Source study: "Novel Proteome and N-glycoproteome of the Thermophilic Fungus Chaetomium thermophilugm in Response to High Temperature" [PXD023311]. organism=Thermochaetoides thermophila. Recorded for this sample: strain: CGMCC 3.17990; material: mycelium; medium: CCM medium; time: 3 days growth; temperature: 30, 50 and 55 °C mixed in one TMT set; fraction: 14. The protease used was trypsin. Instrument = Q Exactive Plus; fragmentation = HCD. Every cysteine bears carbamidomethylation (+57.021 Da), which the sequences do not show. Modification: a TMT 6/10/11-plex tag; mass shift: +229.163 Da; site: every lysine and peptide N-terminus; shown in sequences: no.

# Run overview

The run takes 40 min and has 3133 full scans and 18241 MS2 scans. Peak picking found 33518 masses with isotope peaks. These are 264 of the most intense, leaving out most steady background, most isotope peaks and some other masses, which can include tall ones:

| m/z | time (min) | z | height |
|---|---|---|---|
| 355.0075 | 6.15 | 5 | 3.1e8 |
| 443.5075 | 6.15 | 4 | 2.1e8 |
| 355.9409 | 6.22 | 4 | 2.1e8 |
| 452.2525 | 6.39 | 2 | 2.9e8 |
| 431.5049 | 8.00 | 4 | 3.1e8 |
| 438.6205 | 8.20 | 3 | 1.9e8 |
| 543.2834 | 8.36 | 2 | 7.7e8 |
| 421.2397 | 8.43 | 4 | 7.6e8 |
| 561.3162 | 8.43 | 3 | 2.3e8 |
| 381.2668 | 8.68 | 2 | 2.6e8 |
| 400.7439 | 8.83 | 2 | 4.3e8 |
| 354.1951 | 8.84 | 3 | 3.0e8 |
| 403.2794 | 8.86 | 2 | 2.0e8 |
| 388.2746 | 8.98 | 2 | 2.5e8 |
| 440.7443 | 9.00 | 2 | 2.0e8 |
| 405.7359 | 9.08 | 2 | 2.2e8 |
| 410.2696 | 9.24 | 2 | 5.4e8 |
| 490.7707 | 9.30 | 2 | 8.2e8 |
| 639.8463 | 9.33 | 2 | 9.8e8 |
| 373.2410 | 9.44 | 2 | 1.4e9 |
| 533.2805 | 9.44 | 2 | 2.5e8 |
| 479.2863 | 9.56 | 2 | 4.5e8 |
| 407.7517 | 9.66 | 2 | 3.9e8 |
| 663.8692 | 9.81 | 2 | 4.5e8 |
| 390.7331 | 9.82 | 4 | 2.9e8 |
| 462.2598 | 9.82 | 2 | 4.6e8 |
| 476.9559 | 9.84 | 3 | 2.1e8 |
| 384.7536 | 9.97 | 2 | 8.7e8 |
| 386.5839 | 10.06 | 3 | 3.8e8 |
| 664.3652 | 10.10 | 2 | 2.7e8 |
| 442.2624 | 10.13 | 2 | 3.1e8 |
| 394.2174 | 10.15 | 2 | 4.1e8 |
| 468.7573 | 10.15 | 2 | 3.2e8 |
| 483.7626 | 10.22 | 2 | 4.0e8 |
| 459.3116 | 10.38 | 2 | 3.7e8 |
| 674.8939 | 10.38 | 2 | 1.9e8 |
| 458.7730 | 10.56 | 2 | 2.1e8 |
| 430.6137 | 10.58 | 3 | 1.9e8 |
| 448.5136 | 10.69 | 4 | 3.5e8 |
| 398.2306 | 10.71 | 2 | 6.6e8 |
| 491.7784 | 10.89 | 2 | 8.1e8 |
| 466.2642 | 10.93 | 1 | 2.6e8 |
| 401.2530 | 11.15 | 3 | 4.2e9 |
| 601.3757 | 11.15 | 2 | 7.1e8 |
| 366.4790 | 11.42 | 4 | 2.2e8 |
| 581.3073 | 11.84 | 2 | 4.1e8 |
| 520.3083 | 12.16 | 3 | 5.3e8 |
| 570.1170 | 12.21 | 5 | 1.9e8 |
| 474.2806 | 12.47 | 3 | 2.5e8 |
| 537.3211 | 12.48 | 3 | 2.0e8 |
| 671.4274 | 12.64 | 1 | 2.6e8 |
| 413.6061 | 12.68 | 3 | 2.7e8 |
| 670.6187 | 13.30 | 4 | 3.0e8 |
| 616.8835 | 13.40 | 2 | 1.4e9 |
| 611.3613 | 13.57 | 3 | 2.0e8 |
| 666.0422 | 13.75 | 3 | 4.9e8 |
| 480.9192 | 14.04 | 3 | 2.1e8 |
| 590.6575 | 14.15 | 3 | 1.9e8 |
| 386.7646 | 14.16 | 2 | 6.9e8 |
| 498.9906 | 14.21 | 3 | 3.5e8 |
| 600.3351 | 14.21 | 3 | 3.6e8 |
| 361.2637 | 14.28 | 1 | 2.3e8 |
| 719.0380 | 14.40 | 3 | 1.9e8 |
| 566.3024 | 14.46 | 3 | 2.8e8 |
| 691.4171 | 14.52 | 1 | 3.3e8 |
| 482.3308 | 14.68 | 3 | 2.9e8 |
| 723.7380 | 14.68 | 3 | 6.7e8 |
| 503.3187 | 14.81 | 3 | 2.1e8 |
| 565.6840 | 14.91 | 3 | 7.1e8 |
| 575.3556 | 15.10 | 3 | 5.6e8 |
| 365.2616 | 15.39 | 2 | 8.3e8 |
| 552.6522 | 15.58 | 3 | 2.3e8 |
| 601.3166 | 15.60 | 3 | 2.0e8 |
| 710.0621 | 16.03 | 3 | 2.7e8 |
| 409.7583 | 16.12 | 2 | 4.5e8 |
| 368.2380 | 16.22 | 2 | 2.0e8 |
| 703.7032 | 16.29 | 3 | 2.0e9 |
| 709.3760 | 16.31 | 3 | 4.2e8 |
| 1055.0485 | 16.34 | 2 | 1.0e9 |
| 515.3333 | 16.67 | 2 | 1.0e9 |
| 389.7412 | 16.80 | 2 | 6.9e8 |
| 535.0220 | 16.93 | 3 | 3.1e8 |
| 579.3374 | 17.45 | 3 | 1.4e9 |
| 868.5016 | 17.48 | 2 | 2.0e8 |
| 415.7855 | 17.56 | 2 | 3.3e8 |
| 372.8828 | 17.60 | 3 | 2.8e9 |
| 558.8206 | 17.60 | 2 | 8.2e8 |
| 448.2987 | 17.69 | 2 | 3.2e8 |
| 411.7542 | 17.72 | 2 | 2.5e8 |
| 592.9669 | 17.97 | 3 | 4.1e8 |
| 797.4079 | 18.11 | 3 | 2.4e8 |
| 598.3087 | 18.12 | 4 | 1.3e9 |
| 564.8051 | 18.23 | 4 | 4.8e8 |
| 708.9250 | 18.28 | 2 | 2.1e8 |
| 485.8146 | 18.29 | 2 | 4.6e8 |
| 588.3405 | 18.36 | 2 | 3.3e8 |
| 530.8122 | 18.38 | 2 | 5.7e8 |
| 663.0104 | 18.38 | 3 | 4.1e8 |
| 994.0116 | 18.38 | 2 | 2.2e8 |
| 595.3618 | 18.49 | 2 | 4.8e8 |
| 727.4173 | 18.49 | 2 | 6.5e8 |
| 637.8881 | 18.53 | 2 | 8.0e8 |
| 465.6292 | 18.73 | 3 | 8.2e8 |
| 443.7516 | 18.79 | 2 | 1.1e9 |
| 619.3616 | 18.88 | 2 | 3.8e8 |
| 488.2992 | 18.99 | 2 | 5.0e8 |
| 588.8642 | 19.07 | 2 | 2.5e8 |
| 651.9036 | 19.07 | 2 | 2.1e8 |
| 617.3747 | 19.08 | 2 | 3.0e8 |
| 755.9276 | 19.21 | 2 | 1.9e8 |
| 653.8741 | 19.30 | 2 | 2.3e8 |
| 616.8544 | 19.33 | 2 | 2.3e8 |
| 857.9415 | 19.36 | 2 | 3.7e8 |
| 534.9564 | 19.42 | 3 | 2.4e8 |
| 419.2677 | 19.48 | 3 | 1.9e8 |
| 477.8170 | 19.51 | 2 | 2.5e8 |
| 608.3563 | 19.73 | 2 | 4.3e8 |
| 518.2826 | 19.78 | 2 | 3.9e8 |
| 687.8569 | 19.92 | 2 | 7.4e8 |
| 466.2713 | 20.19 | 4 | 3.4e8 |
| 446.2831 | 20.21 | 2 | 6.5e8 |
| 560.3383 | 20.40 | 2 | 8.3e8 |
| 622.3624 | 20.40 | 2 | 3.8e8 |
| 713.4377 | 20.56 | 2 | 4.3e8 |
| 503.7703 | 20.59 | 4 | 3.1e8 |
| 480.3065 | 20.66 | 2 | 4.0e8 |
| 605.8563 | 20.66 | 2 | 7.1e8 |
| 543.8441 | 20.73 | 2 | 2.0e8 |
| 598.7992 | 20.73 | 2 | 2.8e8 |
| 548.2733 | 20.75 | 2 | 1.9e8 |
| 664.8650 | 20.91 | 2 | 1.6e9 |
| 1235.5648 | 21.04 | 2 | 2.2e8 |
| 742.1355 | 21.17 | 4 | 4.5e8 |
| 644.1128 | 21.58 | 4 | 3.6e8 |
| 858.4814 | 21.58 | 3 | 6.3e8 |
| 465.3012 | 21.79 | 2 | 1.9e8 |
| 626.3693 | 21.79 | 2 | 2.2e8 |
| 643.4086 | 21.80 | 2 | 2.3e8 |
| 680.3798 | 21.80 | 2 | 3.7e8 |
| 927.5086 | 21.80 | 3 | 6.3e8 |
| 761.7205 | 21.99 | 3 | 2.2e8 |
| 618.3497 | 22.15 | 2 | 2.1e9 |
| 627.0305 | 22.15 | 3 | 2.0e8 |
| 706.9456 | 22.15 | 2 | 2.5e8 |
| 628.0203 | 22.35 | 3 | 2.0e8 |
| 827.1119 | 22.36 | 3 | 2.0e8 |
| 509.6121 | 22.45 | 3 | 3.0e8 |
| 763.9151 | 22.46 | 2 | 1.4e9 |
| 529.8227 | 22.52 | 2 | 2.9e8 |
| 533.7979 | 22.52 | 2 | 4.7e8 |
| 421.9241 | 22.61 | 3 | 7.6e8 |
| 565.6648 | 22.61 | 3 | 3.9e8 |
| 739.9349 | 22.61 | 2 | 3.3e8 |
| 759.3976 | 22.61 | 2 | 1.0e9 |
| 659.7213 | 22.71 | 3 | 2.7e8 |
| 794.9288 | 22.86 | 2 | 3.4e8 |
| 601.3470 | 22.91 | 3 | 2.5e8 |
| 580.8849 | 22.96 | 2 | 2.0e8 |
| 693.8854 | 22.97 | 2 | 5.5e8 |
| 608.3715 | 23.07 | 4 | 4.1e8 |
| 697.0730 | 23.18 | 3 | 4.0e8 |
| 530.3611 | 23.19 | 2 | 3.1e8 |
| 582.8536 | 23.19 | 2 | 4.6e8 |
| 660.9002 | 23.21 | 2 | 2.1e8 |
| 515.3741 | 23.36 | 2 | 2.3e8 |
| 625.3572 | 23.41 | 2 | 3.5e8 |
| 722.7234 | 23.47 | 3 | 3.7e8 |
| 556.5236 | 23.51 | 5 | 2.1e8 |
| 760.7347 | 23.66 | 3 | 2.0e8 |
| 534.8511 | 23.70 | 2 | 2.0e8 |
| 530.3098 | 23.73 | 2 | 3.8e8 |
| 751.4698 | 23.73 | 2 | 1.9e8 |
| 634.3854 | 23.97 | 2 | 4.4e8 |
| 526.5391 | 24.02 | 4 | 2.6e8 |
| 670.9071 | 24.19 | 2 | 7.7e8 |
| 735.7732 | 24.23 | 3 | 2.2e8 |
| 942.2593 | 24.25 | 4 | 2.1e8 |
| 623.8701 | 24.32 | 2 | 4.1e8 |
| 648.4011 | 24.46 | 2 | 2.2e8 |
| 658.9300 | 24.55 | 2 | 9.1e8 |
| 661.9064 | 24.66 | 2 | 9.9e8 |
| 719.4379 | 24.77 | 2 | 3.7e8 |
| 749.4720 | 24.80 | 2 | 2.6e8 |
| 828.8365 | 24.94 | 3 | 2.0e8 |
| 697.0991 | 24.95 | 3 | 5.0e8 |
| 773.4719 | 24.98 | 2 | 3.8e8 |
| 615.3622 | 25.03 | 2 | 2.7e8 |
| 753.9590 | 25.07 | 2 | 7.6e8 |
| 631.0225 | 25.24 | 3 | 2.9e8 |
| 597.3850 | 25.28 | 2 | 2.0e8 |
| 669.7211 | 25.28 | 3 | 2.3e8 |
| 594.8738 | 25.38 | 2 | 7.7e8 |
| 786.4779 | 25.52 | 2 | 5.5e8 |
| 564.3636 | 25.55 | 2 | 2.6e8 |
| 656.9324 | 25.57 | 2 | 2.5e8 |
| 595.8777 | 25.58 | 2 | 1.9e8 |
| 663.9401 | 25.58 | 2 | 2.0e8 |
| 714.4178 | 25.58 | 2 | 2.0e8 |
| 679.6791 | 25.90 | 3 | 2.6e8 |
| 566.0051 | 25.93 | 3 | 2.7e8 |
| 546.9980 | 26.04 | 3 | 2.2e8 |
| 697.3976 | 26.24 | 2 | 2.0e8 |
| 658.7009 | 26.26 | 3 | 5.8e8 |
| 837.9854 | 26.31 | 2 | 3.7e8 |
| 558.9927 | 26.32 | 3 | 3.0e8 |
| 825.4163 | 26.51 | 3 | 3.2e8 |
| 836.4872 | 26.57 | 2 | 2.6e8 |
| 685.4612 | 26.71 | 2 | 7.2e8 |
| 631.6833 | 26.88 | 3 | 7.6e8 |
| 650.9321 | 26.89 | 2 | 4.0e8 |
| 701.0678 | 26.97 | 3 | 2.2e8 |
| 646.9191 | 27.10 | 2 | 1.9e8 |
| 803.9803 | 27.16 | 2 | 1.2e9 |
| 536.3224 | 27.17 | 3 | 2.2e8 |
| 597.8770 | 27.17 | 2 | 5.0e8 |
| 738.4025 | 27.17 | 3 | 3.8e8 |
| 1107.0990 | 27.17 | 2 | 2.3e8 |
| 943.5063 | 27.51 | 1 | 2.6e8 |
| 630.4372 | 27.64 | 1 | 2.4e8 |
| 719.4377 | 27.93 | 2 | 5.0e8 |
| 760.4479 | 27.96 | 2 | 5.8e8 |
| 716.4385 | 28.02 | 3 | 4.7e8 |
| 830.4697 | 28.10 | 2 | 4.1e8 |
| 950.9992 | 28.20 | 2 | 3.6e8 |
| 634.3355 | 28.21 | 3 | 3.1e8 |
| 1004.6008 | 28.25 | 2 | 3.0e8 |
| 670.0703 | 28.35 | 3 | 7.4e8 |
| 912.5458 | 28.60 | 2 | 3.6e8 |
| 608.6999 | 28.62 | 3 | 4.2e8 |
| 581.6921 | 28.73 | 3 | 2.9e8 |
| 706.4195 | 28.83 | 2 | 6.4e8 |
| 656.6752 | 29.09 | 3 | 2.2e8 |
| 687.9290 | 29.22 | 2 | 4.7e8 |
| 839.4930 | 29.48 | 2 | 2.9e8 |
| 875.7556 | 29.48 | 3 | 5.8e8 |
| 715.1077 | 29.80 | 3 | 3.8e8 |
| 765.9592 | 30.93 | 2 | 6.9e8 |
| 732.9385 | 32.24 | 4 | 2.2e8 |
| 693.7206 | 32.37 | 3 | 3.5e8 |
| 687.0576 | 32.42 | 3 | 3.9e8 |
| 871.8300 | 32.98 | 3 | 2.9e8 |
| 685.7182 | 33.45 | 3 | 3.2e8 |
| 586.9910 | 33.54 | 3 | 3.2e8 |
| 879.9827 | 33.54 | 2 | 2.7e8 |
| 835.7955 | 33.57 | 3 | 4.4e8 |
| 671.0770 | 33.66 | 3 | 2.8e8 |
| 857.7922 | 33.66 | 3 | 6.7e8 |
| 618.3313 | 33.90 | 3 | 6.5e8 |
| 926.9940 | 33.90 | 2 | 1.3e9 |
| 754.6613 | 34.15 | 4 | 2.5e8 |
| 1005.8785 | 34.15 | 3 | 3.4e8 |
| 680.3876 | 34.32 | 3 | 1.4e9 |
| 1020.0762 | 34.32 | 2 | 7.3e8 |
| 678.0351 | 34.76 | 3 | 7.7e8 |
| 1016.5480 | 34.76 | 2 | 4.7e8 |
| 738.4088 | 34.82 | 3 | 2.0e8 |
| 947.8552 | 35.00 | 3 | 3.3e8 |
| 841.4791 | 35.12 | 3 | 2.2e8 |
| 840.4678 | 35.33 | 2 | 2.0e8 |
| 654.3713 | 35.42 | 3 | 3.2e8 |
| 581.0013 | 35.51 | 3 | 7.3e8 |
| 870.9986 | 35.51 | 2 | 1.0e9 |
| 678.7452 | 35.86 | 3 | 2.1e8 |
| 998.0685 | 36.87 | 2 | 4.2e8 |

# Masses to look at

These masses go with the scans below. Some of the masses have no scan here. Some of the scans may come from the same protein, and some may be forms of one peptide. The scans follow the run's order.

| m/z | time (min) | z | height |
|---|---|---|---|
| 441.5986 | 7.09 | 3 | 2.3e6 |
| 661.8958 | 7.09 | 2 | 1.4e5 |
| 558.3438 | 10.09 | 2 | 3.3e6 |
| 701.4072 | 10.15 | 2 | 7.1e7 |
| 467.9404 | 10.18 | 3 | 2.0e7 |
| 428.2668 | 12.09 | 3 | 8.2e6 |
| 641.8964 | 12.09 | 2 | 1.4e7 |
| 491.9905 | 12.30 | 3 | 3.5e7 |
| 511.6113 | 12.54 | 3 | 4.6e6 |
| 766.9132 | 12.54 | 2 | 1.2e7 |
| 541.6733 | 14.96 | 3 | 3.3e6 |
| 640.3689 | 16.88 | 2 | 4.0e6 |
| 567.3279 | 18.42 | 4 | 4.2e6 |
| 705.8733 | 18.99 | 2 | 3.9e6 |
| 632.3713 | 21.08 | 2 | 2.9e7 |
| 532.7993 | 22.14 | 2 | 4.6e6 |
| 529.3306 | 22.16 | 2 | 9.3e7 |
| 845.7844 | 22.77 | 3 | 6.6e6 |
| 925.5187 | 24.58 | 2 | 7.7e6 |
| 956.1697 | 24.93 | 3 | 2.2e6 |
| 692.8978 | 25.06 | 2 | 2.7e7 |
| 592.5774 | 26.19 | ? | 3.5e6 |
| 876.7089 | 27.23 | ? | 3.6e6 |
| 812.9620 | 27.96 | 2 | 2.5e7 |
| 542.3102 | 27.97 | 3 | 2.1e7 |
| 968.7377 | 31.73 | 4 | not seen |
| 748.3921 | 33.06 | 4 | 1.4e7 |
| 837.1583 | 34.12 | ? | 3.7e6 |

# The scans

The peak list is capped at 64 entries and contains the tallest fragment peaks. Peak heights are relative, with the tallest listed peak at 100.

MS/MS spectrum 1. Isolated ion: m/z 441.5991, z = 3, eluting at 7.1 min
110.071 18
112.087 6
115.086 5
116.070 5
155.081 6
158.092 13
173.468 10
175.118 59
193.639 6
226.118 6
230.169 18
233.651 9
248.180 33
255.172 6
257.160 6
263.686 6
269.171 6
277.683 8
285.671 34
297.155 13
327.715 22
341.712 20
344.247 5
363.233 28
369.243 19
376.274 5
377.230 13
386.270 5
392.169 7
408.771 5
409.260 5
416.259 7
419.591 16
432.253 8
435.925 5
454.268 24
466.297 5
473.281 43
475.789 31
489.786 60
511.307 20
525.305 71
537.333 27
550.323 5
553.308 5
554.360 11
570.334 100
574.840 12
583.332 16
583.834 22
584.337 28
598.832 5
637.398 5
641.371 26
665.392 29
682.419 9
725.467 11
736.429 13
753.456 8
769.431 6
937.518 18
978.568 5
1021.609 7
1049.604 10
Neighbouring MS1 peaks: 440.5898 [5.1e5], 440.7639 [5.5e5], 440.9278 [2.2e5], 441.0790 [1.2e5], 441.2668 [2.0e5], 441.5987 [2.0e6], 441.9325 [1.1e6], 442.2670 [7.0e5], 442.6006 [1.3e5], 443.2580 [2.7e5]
Proposed peptide: RPAQAPGAAVR
ID confidence: 99%
From: Peroxisomal ATPase PEX6 (CTHT_0057860, G0SCN5, Chaetomium thermophilum)
Labelled peaks:
ion	m/z
immonium R-NH3	112.087
int. PG	155.081
y1-NH3	158.092
y1	175.118
b1(2+)	193.639
int. APG	226.118
whole tag	230.169
b2-NH3(2+)	233.651
y2-NH3	257.160
b3-NH3(2+)	269.171
b3(2+)	277.683
y6(2+)	285.671
int. PAQ	297.155
b4(2+)	341.712
b5(2+)	377.230
b1	386.270
y4	416.259
precursor-NH3(3+)	435.925
b7(2+)	454.268
b2-NH3	466.297
y5	473.281
b8(2+)	489.786
b9(2+)	525.305
b3-NH3	537.333
y6-NH3	553.308
b3	554.360
y6	570.334
b10(2+)	574.840
y7	641.371
b4-NH3	665.392
b4	682.419
b5-NH3	736.429
b5	753.456
y8	769.431
y10	937.518
b8	978.568
a9	1021.609
b9	1049.604

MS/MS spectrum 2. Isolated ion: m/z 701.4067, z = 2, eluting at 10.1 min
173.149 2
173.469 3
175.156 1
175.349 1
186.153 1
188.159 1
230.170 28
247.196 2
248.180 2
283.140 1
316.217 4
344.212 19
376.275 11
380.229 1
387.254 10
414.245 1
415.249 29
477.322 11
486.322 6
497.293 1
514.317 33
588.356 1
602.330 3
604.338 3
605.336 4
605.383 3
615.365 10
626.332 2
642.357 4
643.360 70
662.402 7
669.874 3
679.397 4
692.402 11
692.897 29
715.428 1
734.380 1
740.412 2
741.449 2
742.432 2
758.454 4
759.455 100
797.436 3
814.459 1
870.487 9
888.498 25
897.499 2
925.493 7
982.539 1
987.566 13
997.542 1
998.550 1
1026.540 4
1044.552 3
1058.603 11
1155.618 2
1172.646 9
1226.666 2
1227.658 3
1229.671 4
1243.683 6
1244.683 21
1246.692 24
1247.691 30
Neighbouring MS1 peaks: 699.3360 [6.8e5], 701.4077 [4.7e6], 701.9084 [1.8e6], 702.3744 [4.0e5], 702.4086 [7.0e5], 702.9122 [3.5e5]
Proposed peptide: NAVEPGQTK
ID confidence: 99%
From: methylcrotonoyl-CoA carboxylase (CTHT_0013320, G0S1E6, Chaetomium thermophilum)
Labelled peaks:
ion	m/z
whole tag	230.170
int. PGQ	283.140
a1	316.217
b1	344.212
y1	376.275
y5(2+)	380.229
a2	387.254
b2	415.249
y2	477.322
a3	486.322
b3-NH3	497.293
b3	514.317
y3-NH3	588.356
y3	605.383
a4	615.365
b4-NH3	626.332
b4	643.360
y4	662.402
precursor-H2O(2+)	692.402
precursor-NH3(2+)	692.897
b5	740.412
y5-H2O	741.449
y5-NH3	742.432
y5	759.455
b6	797.436
y6-H2O	870.487
y6	888.498
a7	897.499
b7	925.493
y7	987.566
a8	998.550
b8	1026.540
y8	1058.603

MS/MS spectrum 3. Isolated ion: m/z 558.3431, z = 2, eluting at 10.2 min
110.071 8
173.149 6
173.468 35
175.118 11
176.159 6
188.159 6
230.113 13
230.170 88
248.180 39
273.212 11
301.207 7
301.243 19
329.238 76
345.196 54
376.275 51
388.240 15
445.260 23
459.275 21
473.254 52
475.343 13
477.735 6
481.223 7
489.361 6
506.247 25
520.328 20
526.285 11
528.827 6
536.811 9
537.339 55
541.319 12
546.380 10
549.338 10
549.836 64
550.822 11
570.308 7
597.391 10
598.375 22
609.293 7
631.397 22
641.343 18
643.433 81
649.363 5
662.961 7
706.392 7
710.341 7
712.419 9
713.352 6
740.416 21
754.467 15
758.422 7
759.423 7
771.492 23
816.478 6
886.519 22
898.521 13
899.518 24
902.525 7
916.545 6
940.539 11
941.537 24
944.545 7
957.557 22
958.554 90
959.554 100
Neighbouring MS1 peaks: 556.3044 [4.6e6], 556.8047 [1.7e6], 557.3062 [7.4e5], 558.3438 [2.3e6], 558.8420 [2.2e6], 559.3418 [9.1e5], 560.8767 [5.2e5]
Proposed peptide: DAGPGLK
ID confidence: 25%
Close rivals: DAPGGLK, 5%
Labelled peaks for the first candidate:
ion	m/z
whole tag	230.170
b1	345.196
y1	376.275
a2	388.240
a3	445.260
b3	473.254
y2	489.361
y3	546.380
precursor-H2O(2+)	549.338
precursor-NH3(2+)	549.836
b4	570.308
y4	643.433
a6	712.419
b6	740.416
y6-NH3	754.467
y6	771.492

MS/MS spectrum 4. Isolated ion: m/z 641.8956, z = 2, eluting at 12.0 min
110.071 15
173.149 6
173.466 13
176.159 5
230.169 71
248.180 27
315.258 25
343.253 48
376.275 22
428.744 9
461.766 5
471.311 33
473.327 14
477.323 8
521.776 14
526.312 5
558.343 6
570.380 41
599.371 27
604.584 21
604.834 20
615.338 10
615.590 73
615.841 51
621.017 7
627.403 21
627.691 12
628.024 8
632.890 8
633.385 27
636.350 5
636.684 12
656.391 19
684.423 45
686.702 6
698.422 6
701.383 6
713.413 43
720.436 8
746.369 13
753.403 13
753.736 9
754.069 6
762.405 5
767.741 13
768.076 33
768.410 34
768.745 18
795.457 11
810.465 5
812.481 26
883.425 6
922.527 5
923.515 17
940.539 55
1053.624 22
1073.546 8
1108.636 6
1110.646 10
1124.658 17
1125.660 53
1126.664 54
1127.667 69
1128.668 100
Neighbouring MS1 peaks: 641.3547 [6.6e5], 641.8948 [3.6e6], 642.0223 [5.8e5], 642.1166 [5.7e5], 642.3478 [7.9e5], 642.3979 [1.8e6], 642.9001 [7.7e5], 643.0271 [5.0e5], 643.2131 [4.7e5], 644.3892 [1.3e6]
Proposed peptide: IQQGGPPK
ID confidence: 99%
From: methylcrotonoyl-CoA carboxylase (CTHT_0013320, G0S1E6, Chaetomium thermophilum)
Labelled peaks:
ion	m/z
whole tag	230.169
a1	315.258
b1	343.253
y1	376.275
b2	471.311
y2	473.327
y3	570.380
b3	599.371
y4	627.403
precursor-H2O(2+)	632.890
precursor-NH3(2+)	633.385
b4	656.391
y5	684.423
b5	713.413
y6-NH3	795.457
b6	810.465
y6	812.481
y7-NH3	923.515
y7	940.539

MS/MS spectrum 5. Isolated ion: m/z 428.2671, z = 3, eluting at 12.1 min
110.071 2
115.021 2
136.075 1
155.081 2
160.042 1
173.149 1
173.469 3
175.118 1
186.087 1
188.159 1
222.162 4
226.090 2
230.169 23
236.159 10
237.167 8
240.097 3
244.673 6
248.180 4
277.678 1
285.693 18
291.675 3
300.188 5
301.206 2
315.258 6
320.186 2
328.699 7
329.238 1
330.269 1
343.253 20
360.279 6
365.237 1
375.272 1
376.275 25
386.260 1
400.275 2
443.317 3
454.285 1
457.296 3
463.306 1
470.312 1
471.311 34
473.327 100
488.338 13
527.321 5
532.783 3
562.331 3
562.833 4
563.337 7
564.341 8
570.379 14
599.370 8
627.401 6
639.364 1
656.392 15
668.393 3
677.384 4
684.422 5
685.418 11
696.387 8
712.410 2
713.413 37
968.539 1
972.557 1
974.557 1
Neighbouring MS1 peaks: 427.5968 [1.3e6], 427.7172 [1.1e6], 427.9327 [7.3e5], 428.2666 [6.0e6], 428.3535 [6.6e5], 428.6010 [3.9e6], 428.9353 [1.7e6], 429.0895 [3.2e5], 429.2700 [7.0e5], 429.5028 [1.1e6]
The same neutral mass as scan 4, at another charge and at about the same time. Recurring here: scan 4's b3, b4, b5, y1, y2, y3, y4 and y5.
Proposed peptide: IQQGGPPK
ID confidence: 99%
From: methylcrotonoyl-CoA carboxylase (CTHT_0013320, G0S1E6, Chaetomium thermophilum)
Labelled peaks:
ion	m/z
int. GP	155.081
int. QG	186.087
whole tag	230.169
y2(2+)	237.167
y3(2+)	285.693
a1	315.258
b1	343.253
y1	376.275
a2	443.317
b2-NH3	454.285
b2	471.311
y2	473.327
y3	570.379
b3	599.370
y4	627.401
b4-NH3	639.364
b4	656.392
y5	684.422
a5	685.418
b5-NH3	696.387
b5	713.413

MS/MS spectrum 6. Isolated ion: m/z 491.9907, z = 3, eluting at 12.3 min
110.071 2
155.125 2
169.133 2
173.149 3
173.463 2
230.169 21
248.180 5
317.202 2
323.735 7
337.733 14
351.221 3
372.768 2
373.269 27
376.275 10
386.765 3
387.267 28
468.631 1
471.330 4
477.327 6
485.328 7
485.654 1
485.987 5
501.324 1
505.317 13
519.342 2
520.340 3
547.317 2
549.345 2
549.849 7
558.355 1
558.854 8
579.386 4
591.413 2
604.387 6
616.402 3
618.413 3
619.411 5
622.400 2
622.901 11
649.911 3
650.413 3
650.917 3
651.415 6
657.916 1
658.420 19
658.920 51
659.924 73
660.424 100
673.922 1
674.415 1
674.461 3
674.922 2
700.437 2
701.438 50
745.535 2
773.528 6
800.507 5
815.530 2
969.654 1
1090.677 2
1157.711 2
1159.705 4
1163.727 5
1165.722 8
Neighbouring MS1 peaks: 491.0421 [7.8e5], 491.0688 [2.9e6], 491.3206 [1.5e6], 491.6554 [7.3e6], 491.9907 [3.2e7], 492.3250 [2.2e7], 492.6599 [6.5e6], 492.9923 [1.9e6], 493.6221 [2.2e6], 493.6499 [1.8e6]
Proposed peptide: SKVPVEK
ID confidence: 99%
From: acetyl-CoA C-acetyltransferase (CTHT_0034340, G0S665, Chaetomium thermophilum)
Labelled peaks:
ion	m/z
whole tag	230.169
b1	317.202
b2(2+)	337.733
y4(2+)	351.221
y1	376.275
b3(2+)	387.267
b5(2+)	485.328
precursor-H2O(3+)	485.987
y2	505.317
b6(2+)	549.849
y6(2+)	579.386
y3	604.387
b2	674.461
y4	701.438
a3	745.535
b3	773.528
y5	800.507
b5	969.654

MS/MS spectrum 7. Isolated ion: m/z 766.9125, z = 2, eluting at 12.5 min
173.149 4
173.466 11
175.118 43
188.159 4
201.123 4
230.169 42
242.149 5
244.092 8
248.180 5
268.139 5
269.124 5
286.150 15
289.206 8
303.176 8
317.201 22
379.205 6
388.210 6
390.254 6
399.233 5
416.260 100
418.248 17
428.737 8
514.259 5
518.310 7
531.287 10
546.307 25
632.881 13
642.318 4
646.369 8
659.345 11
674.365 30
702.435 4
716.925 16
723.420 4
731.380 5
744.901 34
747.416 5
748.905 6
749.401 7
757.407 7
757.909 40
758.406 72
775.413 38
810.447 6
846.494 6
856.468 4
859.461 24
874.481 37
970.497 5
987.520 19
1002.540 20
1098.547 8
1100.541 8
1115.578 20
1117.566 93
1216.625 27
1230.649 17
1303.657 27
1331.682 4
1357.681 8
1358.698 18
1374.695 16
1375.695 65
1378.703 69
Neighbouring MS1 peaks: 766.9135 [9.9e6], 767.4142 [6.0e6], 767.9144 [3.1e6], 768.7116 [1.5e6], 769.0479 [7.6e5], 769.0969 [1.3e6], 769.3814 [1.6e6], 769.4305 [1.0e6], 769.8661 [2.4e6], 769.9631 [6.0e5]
Proposed peptide: STQQTVQDLQR
ID confidence: 99%
From: Exocyst complex protein EXO70 (CTHT_0034090, G0S641, Chaetomium thermophilum)
Labelled peaks:
ion	m/z
y1	175.118
int. TV	201.123
whole tag	230.169
int. LQ	242.149
int. QD	244.092
y2-NH3	286.150
a1	289.206
y2	303.176
b1	317.201
a2	390.254
y3-NH3	399.233
y3	416.260
b2	418.248
y4-NH3	514.259
a3	518.310
y4	531.287
b3	546.307
y5-NH3	642.318
a4	646.369
y5	659.345
b4	674.365
a5	747.416
b5-H2O	757.407
precursor-H2O(2+)	757.909
precursor-H2O(2+)+i	758.406
b5	775.413
b6-H2O	856.468
y7	859.461
b6	874.481
y8-NH3	970.497
y8	987.520
b7	1002.540
y9-NH3	1098.547
b8-NH3	1100.541
y9	1115.578
b8	1117.566
y10	1216.625
b9	1230.649
b10	1358.698

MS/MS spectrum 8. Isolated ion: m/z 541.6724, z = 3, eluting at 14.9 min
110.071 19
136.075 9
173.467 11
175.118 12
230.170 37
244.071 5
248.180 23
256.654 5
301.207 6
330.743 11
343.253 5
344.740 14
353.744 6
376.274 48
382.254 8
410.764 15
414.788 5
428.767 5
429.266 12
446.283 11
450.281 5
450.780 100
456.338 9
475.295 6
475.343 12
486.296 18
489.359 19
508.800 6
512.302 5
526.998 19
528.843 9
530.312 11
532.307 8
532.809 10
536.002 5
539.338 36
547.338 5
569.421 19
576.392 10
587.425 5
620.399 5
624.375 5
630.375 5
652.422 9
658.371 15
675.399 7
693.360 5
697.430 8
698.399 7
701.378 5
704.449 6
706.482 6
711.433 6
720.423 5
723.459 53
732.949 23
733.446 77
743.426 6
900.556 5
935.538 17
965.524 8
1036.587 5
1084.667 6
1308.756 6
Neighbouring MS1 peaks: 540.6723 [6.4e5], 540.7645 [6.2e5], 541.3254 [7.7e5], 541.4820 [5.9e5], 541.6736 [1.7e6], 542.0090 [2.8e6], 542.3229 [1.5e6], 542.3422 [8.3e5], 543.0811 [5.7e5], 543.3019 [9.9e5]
Proposed peptide: KTPDAIYK
ID confidence: 99%
From: Exocyst complex protein EXO70 (CTHT_0034090, G0S641, Chaetomium thermophilum)
Labelled peaks:
ion	m/z
immonium Y	136.075
whole tag	230.170
b2(2+)	344.740
y1	376.274
b4(2+)	450.780
b5(2+)	486.296
precursor-NH3(3+)	536.002
y2	539.338
b1	587.425
b7(2+)	624.375
y3	652.422
y4	723.459
b4	900.556
y6	935.538
y7	1036.587
b6	1084.667

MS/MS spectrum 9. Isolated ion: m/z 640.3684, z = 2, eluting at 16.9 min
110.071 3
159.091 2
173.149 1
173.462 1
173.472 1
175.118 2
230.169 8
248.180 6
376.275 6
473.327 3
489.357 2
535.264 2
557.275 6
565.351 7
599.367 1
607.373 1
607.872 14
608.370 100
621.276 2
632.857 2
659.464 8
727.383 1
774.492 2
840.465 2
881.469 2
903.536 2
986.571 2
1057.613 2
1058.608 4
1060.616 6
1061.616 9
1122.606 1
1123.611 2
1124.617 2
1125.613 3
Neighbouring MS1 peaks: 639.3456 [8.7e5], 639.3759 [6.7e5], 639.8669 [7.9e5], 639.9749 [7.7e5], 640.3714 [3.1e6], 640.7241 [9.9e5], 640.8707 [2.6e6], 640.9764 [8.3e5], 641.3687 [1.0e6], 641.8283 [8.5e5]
Proposed peptide: M(+15.99)EDGLIK
ID confidence: 90%
From: acetyl-CoA C-acetyltransferase (CTHT_0034340, G0S665, Chaetomium thermophilum)
Labelled peaks:
ion	m/z
whole tag	230.169
y1	376.275
y2	489.357
b3-CH4SO	557.275
precursor-CH4SO(2+)	608.370
b3	621.276
y4	659.464
b5-CH4SO	727.383
y5	774.492
b6-CH4SO	840.465
y6	903.536

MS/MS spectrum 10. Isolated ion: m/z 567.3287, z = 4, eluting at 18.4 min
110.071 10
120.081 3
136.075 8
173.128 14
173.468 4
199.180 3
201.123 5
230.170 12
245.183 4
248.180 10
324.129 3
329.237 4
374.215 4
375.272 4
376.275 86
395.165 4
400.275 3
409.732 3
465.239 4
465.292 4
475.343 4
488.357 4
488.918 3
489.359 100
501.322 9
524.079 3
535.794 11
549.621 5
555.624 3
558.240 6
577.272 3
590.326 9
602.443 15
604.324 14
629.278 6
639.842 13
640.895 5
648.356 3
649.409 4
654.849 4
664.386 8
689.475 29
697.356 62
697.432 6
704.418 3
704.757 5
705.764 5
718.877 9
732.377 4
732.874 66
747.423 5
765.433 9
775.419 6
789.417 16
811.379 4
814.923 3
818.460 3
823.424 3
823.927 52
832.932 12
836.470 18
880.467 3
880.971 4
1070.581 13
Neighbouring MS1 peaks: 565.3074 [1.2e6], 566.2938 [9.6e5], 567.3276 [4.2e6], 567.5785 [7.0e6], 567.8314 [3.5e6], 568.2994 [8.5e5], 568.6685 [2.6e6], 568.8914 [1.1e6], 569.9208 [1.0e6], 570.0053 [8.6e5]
Proposed peptide: VATYTAPHHADAISIIK
ID confidence: 99%
From: methylcrotonoyl-CoA carboxylase (CTHT_0013320, G0S1E6, Chaetomium thermophilum)
Labelled peaks:
ion	m/z
immonium H	110.071
immonium Y	136.075
int. IS-CO	173.128
int. IS	201.123
whole tag	230.170
y2(2+)	245.183
int. HAD	324.129
b1	329.237
y1	376.275
int. HADA	395.165
b2	400.275
b11(3+)	465.239
b12(3+)	488.918
y2	489.359
b3	501.322
b8(2+)	535.794
b14(3+)	555.624
int. PHHAD	558.240
y3	602.443
b9(2+)	604.324
int. PHHADA	629.278
b10(2+)	639.842
b4	664.386
y4	689.475
b11(2+)	697.356
b12(2+)	732.874
b5-H2O	747.423
b5	765.433
b13(2+)	789.417
b6-H2O	818.460
b14-H2O(2+)	823.927
b14(2+)	832.932
b6	836.470
b15-H2O(2+)	880.467
b15-H2O(2+)+i	880.971
b8	1070.581

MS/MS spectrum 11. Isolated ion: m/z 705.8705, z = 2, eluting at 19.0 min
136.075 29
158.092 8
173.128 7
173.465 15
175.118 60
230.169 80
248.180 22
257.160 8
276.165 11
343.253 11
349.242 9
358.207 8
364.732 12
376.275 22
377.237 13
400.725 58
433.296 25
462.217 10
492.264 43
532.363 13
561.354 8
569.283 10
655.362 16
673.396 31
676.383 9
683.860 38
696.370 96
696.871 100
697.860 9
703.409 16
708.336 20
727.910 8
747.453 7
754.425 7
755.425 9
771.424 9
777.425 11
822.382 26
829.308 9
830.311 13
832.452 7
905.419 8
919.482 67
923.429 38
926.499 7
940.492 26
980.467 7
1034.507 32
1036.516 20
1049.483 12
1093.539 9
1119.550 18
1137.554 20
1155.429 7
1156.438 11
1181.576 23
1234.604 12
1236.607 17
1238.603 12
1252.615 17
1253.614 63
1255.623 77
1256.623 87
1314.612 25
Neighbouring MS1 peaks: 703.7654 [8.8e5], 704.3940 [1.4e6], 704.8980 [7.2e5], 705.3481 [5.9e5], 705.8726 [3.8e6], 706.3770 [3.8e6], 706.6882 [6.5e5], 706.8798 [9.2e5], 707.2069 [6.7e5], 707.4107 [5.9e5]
Proposed peptide: FDSENTLTVR
ID confidence: 99%
From: Peptidase M20 dimerisation domain-containing protein (CTHT_0041640, G0SAB1, Chaetomium thermophilum)
Labelled peaks:
ion	m/z
y1-NH3	158.092
y1	175.118
whole tag	230.169
y2-NH3	257.160
a1	349.242
y3-NH3	358.207
b1	377.237
b2	492.264
precursor-H2O(2+)	696.871
y6	703.409
b4	708.336
b5	822.382
y7	832.452
b6-H2O	905.419
y8	919.482
b6	923.429
y9	1034.507
b7	1036.516
b8-H2O	1119.550
b8	1137.554

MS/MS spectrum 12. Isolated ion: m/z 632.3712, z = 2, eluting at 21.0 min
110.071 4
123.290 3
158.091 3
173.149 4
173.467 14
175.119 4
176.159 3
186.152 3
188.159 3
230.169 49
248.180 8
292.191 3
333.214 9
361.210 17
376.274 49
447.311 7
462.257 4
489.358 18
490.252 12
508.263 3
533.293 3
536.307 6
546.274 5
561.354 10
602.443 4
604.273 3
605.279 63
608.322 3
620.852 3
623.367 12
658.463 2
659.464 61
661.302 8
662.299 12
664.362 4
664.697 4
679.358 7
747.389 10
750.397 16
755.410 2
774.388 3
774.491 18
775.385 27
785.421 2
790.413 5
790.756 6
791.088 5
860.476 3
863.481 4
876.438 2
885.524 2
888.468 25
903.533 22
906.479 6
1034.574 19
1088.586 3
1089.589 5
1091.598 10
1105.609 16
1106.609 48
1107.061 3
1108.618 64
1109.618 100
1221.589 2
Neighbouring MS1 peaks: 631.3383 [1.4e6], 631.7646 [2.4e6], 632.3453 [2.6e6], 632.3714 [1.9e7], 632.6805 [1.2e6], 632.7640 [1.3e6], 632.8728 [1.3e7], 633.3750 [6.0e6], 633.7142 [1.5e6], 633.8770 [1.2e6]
Against scan 9, this peptide measures about 15.99 Da lighter. Recurring here: that scan's y1, y2, y4, y5 and y6. Shifted by that mass: scan 9's b3 to 605.279.
Proposed peptide: MEDGLIK
ID confidence: 99%
From: acetyl-CoA C-acetyltransferase (CTHT_0034340, G0S665, Chaetomium thermophilum)
Labelled peaks:
ion	m/z
whole tag	230.169
a1	333.214
b1	361.210
y1	376.274
a2	462.257
y2	489.358
b2	490.252
y3	602.443
b3	605.279
precursor-H2O(2+)	623.367
y4	659.464
b4	662.299
a5	747.389
y5	774.491
b5	775.385
a6	860.476
y6-H2O	885.524
b6	888.468
y6	903.533

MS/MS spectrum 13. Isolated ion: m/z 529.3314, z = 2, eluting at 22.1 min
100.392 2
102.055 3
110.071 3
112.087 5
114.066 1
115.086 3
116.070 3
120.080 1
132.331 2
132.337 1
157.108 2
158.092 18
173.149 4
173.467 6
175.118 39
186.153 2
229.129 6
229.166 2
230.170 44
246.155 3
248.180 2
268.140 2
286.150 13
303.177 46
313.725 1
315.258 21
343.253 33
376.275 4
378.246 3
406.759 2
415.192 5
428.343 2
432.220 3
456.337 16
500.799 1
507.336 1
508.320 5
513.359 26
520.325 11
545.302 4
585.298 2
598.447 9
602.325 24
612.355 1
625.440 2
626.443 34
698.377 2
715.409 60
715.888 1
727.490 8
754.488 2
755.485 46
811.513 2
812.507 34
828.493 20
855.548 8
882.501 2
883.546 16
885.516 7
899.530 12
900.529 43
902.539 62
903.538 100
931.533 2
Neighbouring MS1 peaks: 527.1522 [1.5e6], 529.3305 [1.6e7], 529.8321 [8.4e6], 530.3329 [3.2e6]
Proposed peptide: ILGLEGAR
ID confidence: 99%
From: acetyl-CoA C-acetyltransferase (CTHT_0034340, G0S665, Chaetomium thermophilum)
Labelled peaks:
ion	m/z
immonium E	102.055
immonium R-NH3	112.087
y1-H2O	157.108
y1-NH3	158.092
y1	175.118
y2-NH3	229.129
whole tag	230.170
y2	246.155
y3-NH3	286.150
y3	303.177
a1	315.258
b1	343.253
y4-NH3	415.192
a2	428.343
y4	432.220
b2	456.337
b3	513.359
precursor-H2O(2+)	520.325
y5	545.302
y6-NH3	585.298
a4	598.447
y6	602.325
b4	626.443
y7-NH3	698.377
y7	715.409
a5	727.490
b5	755.485
b6	812.507
a7	855.548
b7	883.546

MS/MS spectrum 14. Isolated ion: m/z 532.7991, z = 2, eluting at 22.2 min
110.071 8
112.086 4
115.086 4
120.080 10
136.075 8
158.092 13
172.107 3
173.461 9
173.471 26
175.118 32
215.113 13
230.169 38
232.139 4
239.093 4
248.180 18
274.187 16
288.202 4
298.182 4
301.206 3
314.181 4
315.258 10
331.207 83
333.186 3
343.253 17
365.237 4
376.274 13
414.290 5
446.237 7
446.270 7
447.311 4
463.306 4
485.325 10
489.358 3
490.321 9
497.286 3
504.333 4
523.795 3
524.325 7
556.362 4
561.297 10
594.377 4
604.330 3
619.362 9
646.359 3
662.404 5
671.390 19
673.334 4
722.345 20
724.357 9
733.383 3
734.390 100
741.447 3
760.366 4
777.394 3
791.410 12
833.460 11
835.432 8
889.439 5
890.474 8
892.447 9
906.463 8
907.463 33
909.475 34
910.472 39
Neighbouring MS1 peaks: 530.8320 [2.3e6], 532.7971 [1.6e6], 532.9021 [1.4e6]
Proposed peptide: IFEDVGR
ID confidence: 99%
From: Phenylacetyl-CoA ligase-like protein (CTHT_0008210, G0RZZ9, Chaetomium thermophilum)
Labelled peaks:
ion	m/z
immonium R-NH3	112.086
immonium F	120.080
y1-NH3	158.092
y1	175.118
y2-NH3	215.113
whole tag	230.169
y2	232.139
y3-NH3	314.181
a1	315.258
y3	331.207
b1	343.253
y4	446.237
b2	490.321
precursor-H2O(2+)	523.795
b3	619.362
y6	722.345
b4	734.390
b5	833.460
b6	890.474

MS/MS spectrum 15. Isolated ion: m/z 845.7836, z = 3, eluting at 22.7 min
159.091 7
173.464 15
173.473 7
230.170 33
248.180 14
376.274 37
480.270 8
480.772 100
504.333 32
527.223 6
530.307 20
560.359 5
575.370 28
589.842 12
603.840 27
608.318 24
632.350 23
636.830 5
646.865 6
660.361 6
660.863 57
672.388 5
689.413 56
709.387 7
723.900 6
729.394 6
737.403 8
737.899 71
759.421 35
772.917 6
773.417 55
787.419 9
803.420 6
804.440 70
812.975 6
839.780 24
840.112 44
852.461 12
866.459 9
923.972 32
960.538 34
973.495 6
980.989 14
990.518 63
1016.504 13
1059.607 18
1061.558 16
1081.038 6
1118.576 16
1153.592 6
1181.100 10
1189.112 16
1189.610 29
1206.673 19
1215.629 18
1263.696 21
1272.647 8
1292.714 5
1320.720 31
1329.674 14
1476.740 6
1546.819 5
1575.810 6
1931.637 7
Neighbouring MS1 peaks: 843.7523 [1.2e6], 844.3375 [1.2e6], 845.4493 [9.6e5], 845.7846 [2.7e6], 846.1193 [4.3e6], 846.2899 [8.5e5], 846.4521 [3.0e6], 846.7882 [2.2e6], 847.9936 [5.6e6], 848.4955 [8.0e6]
Proposed peptide: EKEDVFGGPGAWDNAQK
ID confidence: 90%
Close rivals: KEEDVFGGPGAWDNAQK, 5%
From: DNA-directed RNA polymerase subunit (CTHT_0015050, G0S1W3, Chaetomium thermophilum)
Labelled peaks for the first candidate:
ion	m/z
immonium W	159.091
whole tag	230.170
y1	376.274
b4(2+)	480.772
y2	504.333
int. PGAWD	527.223
b5(2+)	530.307
y3	575.370
b6(2+)	603.840
y9(2+)	608.318
b7(2+)	632.350
y10(2+)	636.830
b8(2+)	660.863
y4-NH3	672.388
y4	689.413
b9(2+)	709.387
b10(2+)	737.899
b11(2+)	773.417
y5-NH3	787.419
y5	804.440
precursor-H2O(3+)	839.780
precursor-NH3(3+)	840.112
b12(2+)	866.459
b13(2+)	923.972
b4	960.538
y6-NH3	973.495
b14(2+)	980.989
y6	990.518
b15(2+)	1016.504
b5	1059.607
y7	1061.558
y8	1118.576
b6	1206.673
y9	1215.629
b7	1263.696
y10	1272.647
a8	1292.714
b8	1320.720
y11	1329.674
y12	1476.740
y13	1575.810

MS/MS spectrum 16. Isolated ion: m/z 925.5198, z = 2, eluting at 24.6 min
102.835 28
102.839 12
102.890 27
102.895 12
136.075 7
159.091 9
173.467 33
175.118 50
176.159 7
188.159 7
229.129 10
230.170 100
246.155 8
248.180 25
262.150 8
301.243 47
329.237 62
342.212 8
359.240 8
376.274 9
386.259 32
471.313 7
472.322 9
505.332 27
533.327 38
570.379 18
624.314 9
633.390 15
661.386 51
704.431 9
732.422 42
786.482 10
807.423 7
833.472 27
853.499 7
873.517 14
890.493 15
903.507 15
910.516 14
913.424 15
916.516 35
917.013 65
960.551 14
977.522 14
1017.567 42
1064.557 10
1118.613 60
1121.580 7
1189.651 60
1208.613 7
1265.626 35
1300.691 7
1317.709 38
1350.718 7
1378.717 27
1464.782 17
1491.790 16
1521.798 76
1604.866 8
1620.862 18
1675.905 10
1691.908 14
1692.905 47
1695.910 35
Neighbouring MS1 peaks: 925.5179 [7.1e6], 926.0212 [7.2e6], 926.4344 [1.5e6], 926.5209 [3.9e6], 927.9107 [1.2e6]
Proposed peptide: VGFQATGSSGSGILLAR
ID confidence: 99%
From: Ysc84 actin-binding domain-containing protein (CTHT_0020290, G0S3A4, Chaetomium thermophilum)
Labelled peaks:
ion	m/z
y1	175.118
y2-NH3	229.129
whole tag	230.170
y2	246.155
a1	301.243
b1	329.237
y3-NH3	342.212
y3	359.240
b2	386.259
y4	472.322
a3	505.332
b3	533.327
a4	633.390
b4	661.386
a5	704.431
b5	732.422
y8	786.482
b6	833.472
y9	873.517
b7	890.493
precursor-H2O(2+)	916.516
precursor-NH3(2+)	917.013
y10	960.551
b8	977.522
y11	1017.567
b9	1064.557
y12	1118.613
b10	1121.580
y13	1189.651
b11	1208.613
b12	1265.626
y14-NH3	1300.691
y14	1317.709
a13	1350.718
b13	1378.717
y15	1464.782
b14	1491.790
y16	1521.798
b15	1604.866
b16	1675.905

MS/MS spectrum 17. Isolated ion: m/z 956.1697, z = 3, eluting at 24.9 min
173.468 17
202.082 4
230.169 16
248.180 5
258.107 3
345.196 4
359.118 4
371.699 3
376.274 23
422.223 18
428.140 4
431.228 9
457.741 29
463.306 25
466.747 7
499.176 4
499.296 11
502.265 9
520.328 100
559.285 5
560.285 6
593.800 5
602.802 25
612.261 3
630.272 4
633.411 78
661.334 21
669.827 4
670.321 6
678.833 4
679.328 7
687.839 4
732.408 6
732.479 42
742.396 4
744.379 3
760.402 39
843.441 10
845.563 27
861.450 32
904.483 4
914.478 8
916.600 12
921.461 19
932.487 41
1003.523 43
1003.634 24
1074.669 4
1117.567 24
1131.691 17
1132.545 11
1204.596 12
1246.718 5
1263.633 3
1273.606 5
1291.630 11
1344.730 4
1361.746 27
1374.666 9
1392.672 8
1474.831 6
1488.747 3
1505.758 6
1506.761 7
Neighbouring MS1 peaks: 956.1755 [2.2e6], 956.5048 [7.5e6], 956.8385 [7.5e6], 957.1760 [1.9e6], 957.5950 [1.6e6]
Proposed peptide: DGTGTVTAANSSTLN(+0.98)DGASALVLGSK
ID confidence: 90%
From: acetyl-CoA C-acetyltransferase (CTHT_0034340, G0S665, Chaetomium thermophilum)
Labelled peaks:
ion	m/z
int. NS	202.082
whole tag	230.169
b1	345.196
int. N(+0.98)DGA	359.118
y1	376.274
y2	463.306
y3	520.328
b4	560.285
y4	633.411
b5	661.334
a6	732.408
y5	732.479
b6-H2O	742.396
b6	760.402
b7-H2O	843.441
y6	845.563
b7	861.450
b8-H2O	914.478
y7	916.600
b8	932.487
b9	1003.523
y8	1003.634
y9	1074.669
b10	1117.567
y10	1131.691
b11	1204.596
y11	1246.718
a12	1263.633
b12	1291.630
y12	1361.746
b13-H2O	1374.666
b13	1392.672
y13	1474.831
b14-NH3	1488.747
b14	1505.758
b14+i	1506.761

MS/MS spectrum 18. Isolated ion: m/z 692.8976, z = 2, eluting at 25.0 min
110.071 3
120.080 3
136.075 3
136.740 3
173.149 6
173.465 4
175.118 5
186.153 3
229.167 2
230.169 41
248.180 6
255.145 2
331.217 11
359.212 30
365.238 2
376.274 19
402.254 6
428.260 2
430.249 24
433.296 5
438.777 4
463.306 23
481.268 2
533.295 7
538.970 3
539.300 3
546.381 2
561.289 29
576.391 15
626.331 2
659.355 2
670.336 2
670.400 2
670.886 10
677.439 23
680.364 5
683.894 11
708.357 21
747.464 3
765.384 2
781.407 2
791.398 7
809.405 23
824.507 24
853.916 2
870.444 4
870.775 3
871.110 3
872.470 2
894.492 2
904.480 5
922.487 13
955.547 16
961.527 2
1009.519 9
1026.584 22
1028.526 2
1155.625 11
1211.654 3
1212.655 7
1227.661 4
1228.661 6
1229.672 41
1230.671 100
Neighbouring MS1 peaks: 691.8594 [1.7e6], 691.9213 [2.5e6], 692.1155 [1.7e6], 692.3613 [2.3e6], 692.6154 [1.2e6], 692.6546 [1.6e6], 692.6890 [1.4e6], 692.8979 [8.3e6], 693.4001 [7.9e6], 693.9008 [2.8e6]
Proposed peptide: EAMFTLSK
ID confidence: 99%
From: Amidohydrolase-related domain-containing protein (CTHT_0051770, G0SDH2, Chaetomium thermophilum)
Labelled peaks:
ion	m/z
immonium F	120.080
whole tag	230.169
a1	331.217
b1	359.212
y1	376.274
a2	402.254
b2	430.249
y2	463.306
a3	533.295
b3	561.289
y3	576.391
y4	677.439
a4	680.364
precursor-H2O(2+)	683.894
b4	708.357
a5	781.407
b5-H2O	791.398
b5	809.405
y5	824.507
a6	894.492
b6-H2O	904.480
b6	922.487
y6	955.547
b7	1009.519
y7	1026.584

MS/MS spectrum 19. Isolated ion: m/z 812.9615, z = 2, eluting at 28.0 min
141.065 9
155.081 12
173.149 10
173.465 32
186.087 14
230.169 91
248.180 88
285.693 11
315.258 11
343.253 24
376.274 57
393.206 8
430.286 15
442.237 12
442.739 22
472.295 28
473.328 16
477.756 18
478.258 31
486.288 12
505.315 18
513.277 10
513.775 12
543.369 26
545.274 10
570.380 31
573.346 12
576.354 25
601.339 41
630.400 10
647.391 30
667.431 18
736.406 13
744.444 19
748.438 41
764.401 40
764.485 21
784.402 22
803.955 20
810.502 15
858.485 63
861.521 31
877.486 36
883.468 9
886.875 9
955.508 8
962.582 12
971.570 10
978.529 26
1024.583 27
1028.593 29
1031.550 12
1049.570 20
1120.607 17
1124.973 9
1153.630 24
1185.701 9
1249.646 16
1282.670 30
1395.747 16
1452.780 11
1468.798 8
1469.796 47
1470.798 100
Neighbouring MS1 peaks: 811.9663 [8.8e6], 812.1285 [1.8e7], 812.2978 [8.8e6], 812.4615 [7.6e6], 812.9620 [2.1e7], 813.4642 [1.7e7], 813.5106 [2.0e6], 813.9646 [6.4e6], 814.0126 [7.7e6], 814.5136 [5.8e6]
Proposed peptide: LEEYLTAAEK
ID confidence: 99%
From: Amidohydrolase-related domain-containing protein (CTHT_0051770, G0SDH2, Chaetomium thermophilum)
Labelled peaks:
ion	m/z
whole tag	230.169
a1	315.258
b1	343.253
y1	376.274
b2	472.295
y2	505.315
a3	573.346
y3	576.354
b3	601.339
y4	647.391
a4	736.406
y5	748.438
b4	764.401
precursor-H2O(2+)	803.955
y6	861.521
b5	877.486
b6	978.529
y7	1024.583
b7-H2O	1031.550
b7	1049.570
b8	1120.607
y8	1153.630
b9	1249.646
y9	1282.670
Probably mixed in: EADPAAVAAATAASELPPPPK, charge 3, m/z 811.45; its peaks: y2 473.328, b3 545.274, y3 570.380, y4 667.431, y5 764.485, b6 784.402, b7 883.468

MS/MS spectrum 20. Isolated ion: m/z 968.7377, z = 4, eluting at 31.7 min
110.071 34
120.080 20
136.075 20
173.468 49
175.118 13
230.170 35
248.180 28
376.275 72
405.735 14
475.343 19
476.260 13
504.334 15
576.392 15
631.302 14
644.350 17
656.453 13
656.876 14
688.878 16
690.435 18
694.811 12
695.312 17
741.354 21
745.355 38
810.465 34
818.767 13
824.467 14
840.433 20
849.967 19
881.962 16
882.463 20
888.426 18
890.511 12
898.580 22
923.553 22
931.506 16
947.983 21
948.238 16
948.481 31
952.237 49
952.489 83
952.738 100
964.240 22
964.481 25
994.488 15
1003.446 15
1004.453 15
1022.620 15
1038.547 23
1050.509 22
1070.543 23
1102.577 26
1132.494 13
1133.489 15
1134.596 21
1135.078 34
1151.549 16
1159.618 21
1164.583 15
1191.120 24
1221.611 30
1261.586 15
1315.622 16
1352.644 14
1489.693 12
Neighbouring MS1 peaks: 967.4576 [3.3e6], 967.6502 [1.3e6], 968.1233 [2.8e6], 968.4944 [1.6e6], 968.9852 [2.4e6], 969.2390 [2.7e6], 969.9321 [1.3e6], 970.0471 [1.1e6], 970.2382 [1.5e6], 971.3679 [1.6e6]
Proposed peptide: M(+15.99)EDGLIKDGLTDVYDQIHMGNCAENTVK as its M+2 isotope
ID confidence: 98%
From: acetyl-CoA C-acetyltransferase (CTHT_0034340, G0S665, Chaetomium thermophilum)
Labelled peaks:
ion	m/z
immonium H	110.071
immonium Y	136.075
whole tag	230.170
y1	376.275
y2	475.343
y3	576.392
b8(2+)	688.878
y4	690.435
y11(2+)	745.355
b11(2+)	824.467
b12(2+)	881.962
b12(2+)+i	882.463
y6	890.511
b13(2+)	931.506
precursor-CH4SO(4+)	952.237
precursor-CH4SO(4+)+i	952.489
precursor-CH4SO(4+)+2i	952.738
b15(2+)	1070.543
y8	1164.583
b17(2+)	1191.120
y9	1221.611
y10	1352.644
y11	1489.693

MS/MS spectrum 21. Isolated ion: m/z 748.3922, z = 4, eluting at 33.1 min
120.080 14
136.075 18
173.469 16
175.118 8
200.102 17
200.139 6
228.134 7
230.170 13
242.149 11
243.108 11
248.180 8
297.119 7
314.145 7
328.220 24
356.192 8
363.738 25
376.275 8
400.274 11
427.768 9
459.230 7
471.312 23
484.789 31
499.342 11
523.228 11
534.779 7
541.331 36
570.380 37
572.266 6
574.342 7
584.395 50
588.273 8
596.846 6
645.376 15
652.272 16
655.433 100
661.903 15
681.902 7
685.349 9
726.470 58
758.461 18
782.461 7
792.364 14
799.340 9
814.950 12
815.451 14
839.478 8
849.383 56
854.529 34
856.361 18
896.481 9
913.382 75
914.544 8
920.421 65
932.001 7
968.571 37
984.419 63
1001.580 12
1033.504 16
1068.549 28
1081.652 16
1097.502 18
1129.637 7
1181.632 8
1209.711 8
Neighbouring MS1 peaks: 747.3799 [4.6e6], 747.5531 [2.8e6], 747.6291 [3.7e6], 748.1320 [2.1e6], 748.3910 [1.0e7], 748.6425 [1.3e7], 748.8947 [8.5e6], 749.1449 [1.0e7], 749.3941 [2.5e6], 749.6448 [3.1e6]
Proposed peptide: AVALAAQNIQLGLSDAQIAGGFENM(+15.99)SR
ID confidence: 99%
From: acetyl-CoA C-acetyltransferase (CTHT_0034340, G0S665, Chaetomium thermophilum)
Labelled peaks:
ion	m/z
immonium F	120.080
y1	175.118
int. AQ	200.102
int. NI-CO	200.139
int. NI	228.134
whole tag	230.170
int. IQ	242.149
int. QN	243.108
int. AQN	314.145
int. QNI	356.192
b2	400.274
y4-CH4SO	459.230
b3	471.312
y4	523.228
b4	584.395
y5-CH4SO	588.273
y5	652.272
b5	655.433
b6	726.470
y7-CH4SO	792.364
y6	799.340
y8-CH4SO	849.383
b7	854.529
y7	856.361
y8	913.382
y9-CH4SO	920.421
b8	968.571
y9	984.419
y10-CH4SO	1033.504
b9	1081.652
y10	1097.502
b10	1209.711

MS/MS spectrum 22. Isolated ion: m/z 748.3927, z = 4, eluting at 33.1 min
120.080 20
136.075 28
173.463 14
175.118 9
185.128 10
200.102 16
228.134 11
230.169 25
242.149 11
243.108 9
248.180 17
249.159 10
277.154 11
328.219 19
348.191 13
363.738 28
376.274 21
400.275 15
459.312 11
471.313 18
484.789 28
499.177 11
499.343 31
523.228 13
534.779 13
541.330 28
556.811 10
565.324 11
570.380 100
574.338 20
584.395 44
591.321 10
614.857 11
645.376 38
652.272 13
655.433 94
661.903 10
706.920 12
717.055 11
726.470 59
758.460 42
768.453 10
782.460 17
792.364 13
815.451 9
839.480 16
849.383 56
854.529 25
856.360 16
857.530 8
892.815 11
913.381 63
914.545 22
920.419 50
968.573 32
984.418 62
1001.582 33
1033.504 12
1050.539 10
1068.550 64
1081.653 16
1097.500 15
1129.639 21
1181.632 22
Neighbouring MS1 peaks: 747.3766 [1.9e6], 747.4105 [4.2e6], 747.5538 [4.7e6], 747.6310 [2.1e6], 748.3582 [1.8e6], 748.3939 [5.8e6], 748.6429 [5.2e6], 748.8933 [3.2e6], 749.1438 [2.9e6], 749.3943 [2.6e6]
Same precursor as scan 21 and at about the same time. The peaks in common include scan 21's b9, y1, y4, y5, y7, y8, y9 and y10.
Proposed peptide: AVALAAQNIQLGLSDAQIAGGFENM(+15.99)SR
ID confidence: 99%
From: acetyl-CoA C-acetyltransferase (CTHT_0034340, G0S665, Chaetomium thermophilum)
Labelled peaks:
ion	m/z
immonium F	120.080
y1	175.118
whole tag	230.169
int. IAG	242.149
b2	400.275
b3	471.313
y4	523.228
b4	584.395
y5	652.272
b5	655.433
b6	726.470
y7-CH4SO	792.364
y8-CH4SO	849.383
b7	854.529
y7	856.360
y8	913.381
y9-CH4SO	920.419
b8	968.573
y9	984.418
y10-CH4SO	1033.504
b9	1081.653
y10	1097.500

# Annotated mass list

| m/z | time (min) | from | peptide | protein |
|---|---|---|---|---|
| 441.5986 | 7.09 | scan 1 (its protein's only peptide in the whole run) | RPAQAPGAAVR | Peroxisomal ATPase PEX6 (G0SCN5) (rests on one peptide) |
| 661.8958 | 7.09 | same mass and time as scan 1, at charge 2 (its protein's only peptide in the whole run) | RPAQAPGAAVR | Peroxisomal ATPase PEX6 (G0SCN5) (rests on one peptide) |
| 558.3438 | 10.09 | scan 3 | DAGPGLK (only a guess) | - |
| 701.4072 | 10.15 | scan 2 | NAVEPGQTK | methylcrotonoyl-CoA carboxylase (G0S1E6) |
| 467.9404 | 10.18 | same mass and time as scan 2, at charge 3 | NAVEPGQTK | methylcrotonoyl-CoA carboxylase (G0S1E6) |
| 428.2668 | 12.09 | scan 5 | IQQGGPPK | methylcrotonoyl-CoA carboxylase (G0S1E6) |
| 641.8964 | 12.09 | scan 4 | IQQGGPPK | methylcrotonoyl-CoA carboxylase (G0S1E6) |
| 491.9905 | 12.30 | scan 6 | SKVPVEK | acetyl-CoA C-acetyltransferase (G0S665) |
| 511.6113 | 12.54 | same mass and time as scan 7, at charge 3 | STQQTVQDLQR | Exocyst complex protein EXO70 (G0S641) |
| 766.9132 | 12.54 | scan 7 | STQQTVQDLQR | Exocyst complex protein EXO70 (G0S641) |
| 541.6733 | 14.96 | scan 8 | KTPDAIYK | Exocyst complex protein EXO70 (G0S641) |
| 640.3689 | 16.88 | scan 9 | M(+15.99)EDGLIK | acetyl-CoA C-acetyltransferase (G0S665) |
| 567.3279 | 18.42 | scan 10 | VATYTAPHHADAISIIK | methylcrotonoyl-CoA carboxylase (G0S1E6) |
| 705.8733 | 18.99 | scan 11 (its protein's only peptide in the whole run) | FDSENTLTVR | Peptidase M20 dimerisation domain-containing protein (G0SAB1) (rests on one peptide) |
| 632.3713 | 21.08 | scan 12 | MEDGLIK | acetyl-CoA C-acetyltransferase (G0S665) |
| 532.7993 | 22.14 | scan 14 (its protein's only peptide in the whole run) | IFEDVGR | Phenylacetyl-CoA ligase-like protein (G0RZZ9) (rests on one peptide) |
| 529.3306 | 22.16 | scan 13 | ILGLEGAR | acetyl-CoA C-acetyltransferase (G0S665) |
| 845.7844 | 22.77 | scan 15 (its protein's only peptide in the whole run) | EKEDVFGGPGAWDNAQK | DNA-directed RNA polymerase subunit (G0S1W3) (rests on one peptide) |
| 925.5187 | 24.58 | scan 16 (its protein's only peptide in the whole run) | VGFQATGSSGSGILLAR | Ysc84 actin-binding domain-containing protein (G0S3A4) (rests on one peptide) |
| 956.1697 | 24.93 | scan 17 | DGTGTVTAANSSTLN(+0.98)DGASALVLGSK | acetyl-CoA C-acetyltransferase (G0S665) |
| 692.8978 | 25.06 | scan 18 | EAMFTLSK | Amidohydrolase-related domain-containing protein (G0SDH2) |
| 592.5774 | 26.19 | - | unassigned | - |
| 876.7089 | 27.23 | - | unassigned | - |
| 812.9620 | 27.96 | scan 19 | LEEYLTAAEK | Amidohydrolase-related domain-containing protein (G0SDH2) |
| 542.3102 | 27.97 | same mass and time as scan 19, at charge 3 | LEEYLTAAEK | Amidohydrolase-related domain-containing protein (G0SDH2) |
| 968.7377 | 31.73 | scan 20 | M(+15.99)EDGLIKDGLTDVYDQIHMGNCAENTVK as its M+2 isotope | acetyl-CoA C-acetyltransferase (G0S665) |
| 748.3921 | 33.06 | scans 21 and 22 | AVALAAQNIQLGLSDAQIAGGFENM(+15.99)SR | acetyl-CoA C-acetyltransferase (G0S665) |
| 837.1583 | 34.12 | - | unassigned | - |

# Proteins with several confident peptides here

- Scans 2, 4, 5 and 10: 3 peptides of methylcrotonoyl-CoA carboxylase (CTHT_0013320, G0S1E6, Chaetomium thermophilum). These scans cover residues 75-91, 122-129 and 599-607 of its 613 residues.
- Scans 6, 9, 12, 13, 17, 20, 21 and 22: 6 peptides of acetyl-CoA C-acetyltransferase (CTHT_0034340, G0S665, Chaetomium thermophilum). These scans cover residues 73-79, 126-152, 171-198, 269-294 and 364-371 of its 428 residues.
- Scans 7 and 8: 2 peptides of Exocyst complex protein EXO70 (CTHT_0034090, G0S641, Chaetomium thermophilum). These scans cover residues 129-139 and 242-249 of its 648 residues.
- Scans 18 and 19: 2 peptides of Amidohydrolase-related domain-containing protein (CTHT_0051770, G0SDH2, Chaetomium thermophilum). These scans cover residues 103-112 and 211-218 of its 320 residues.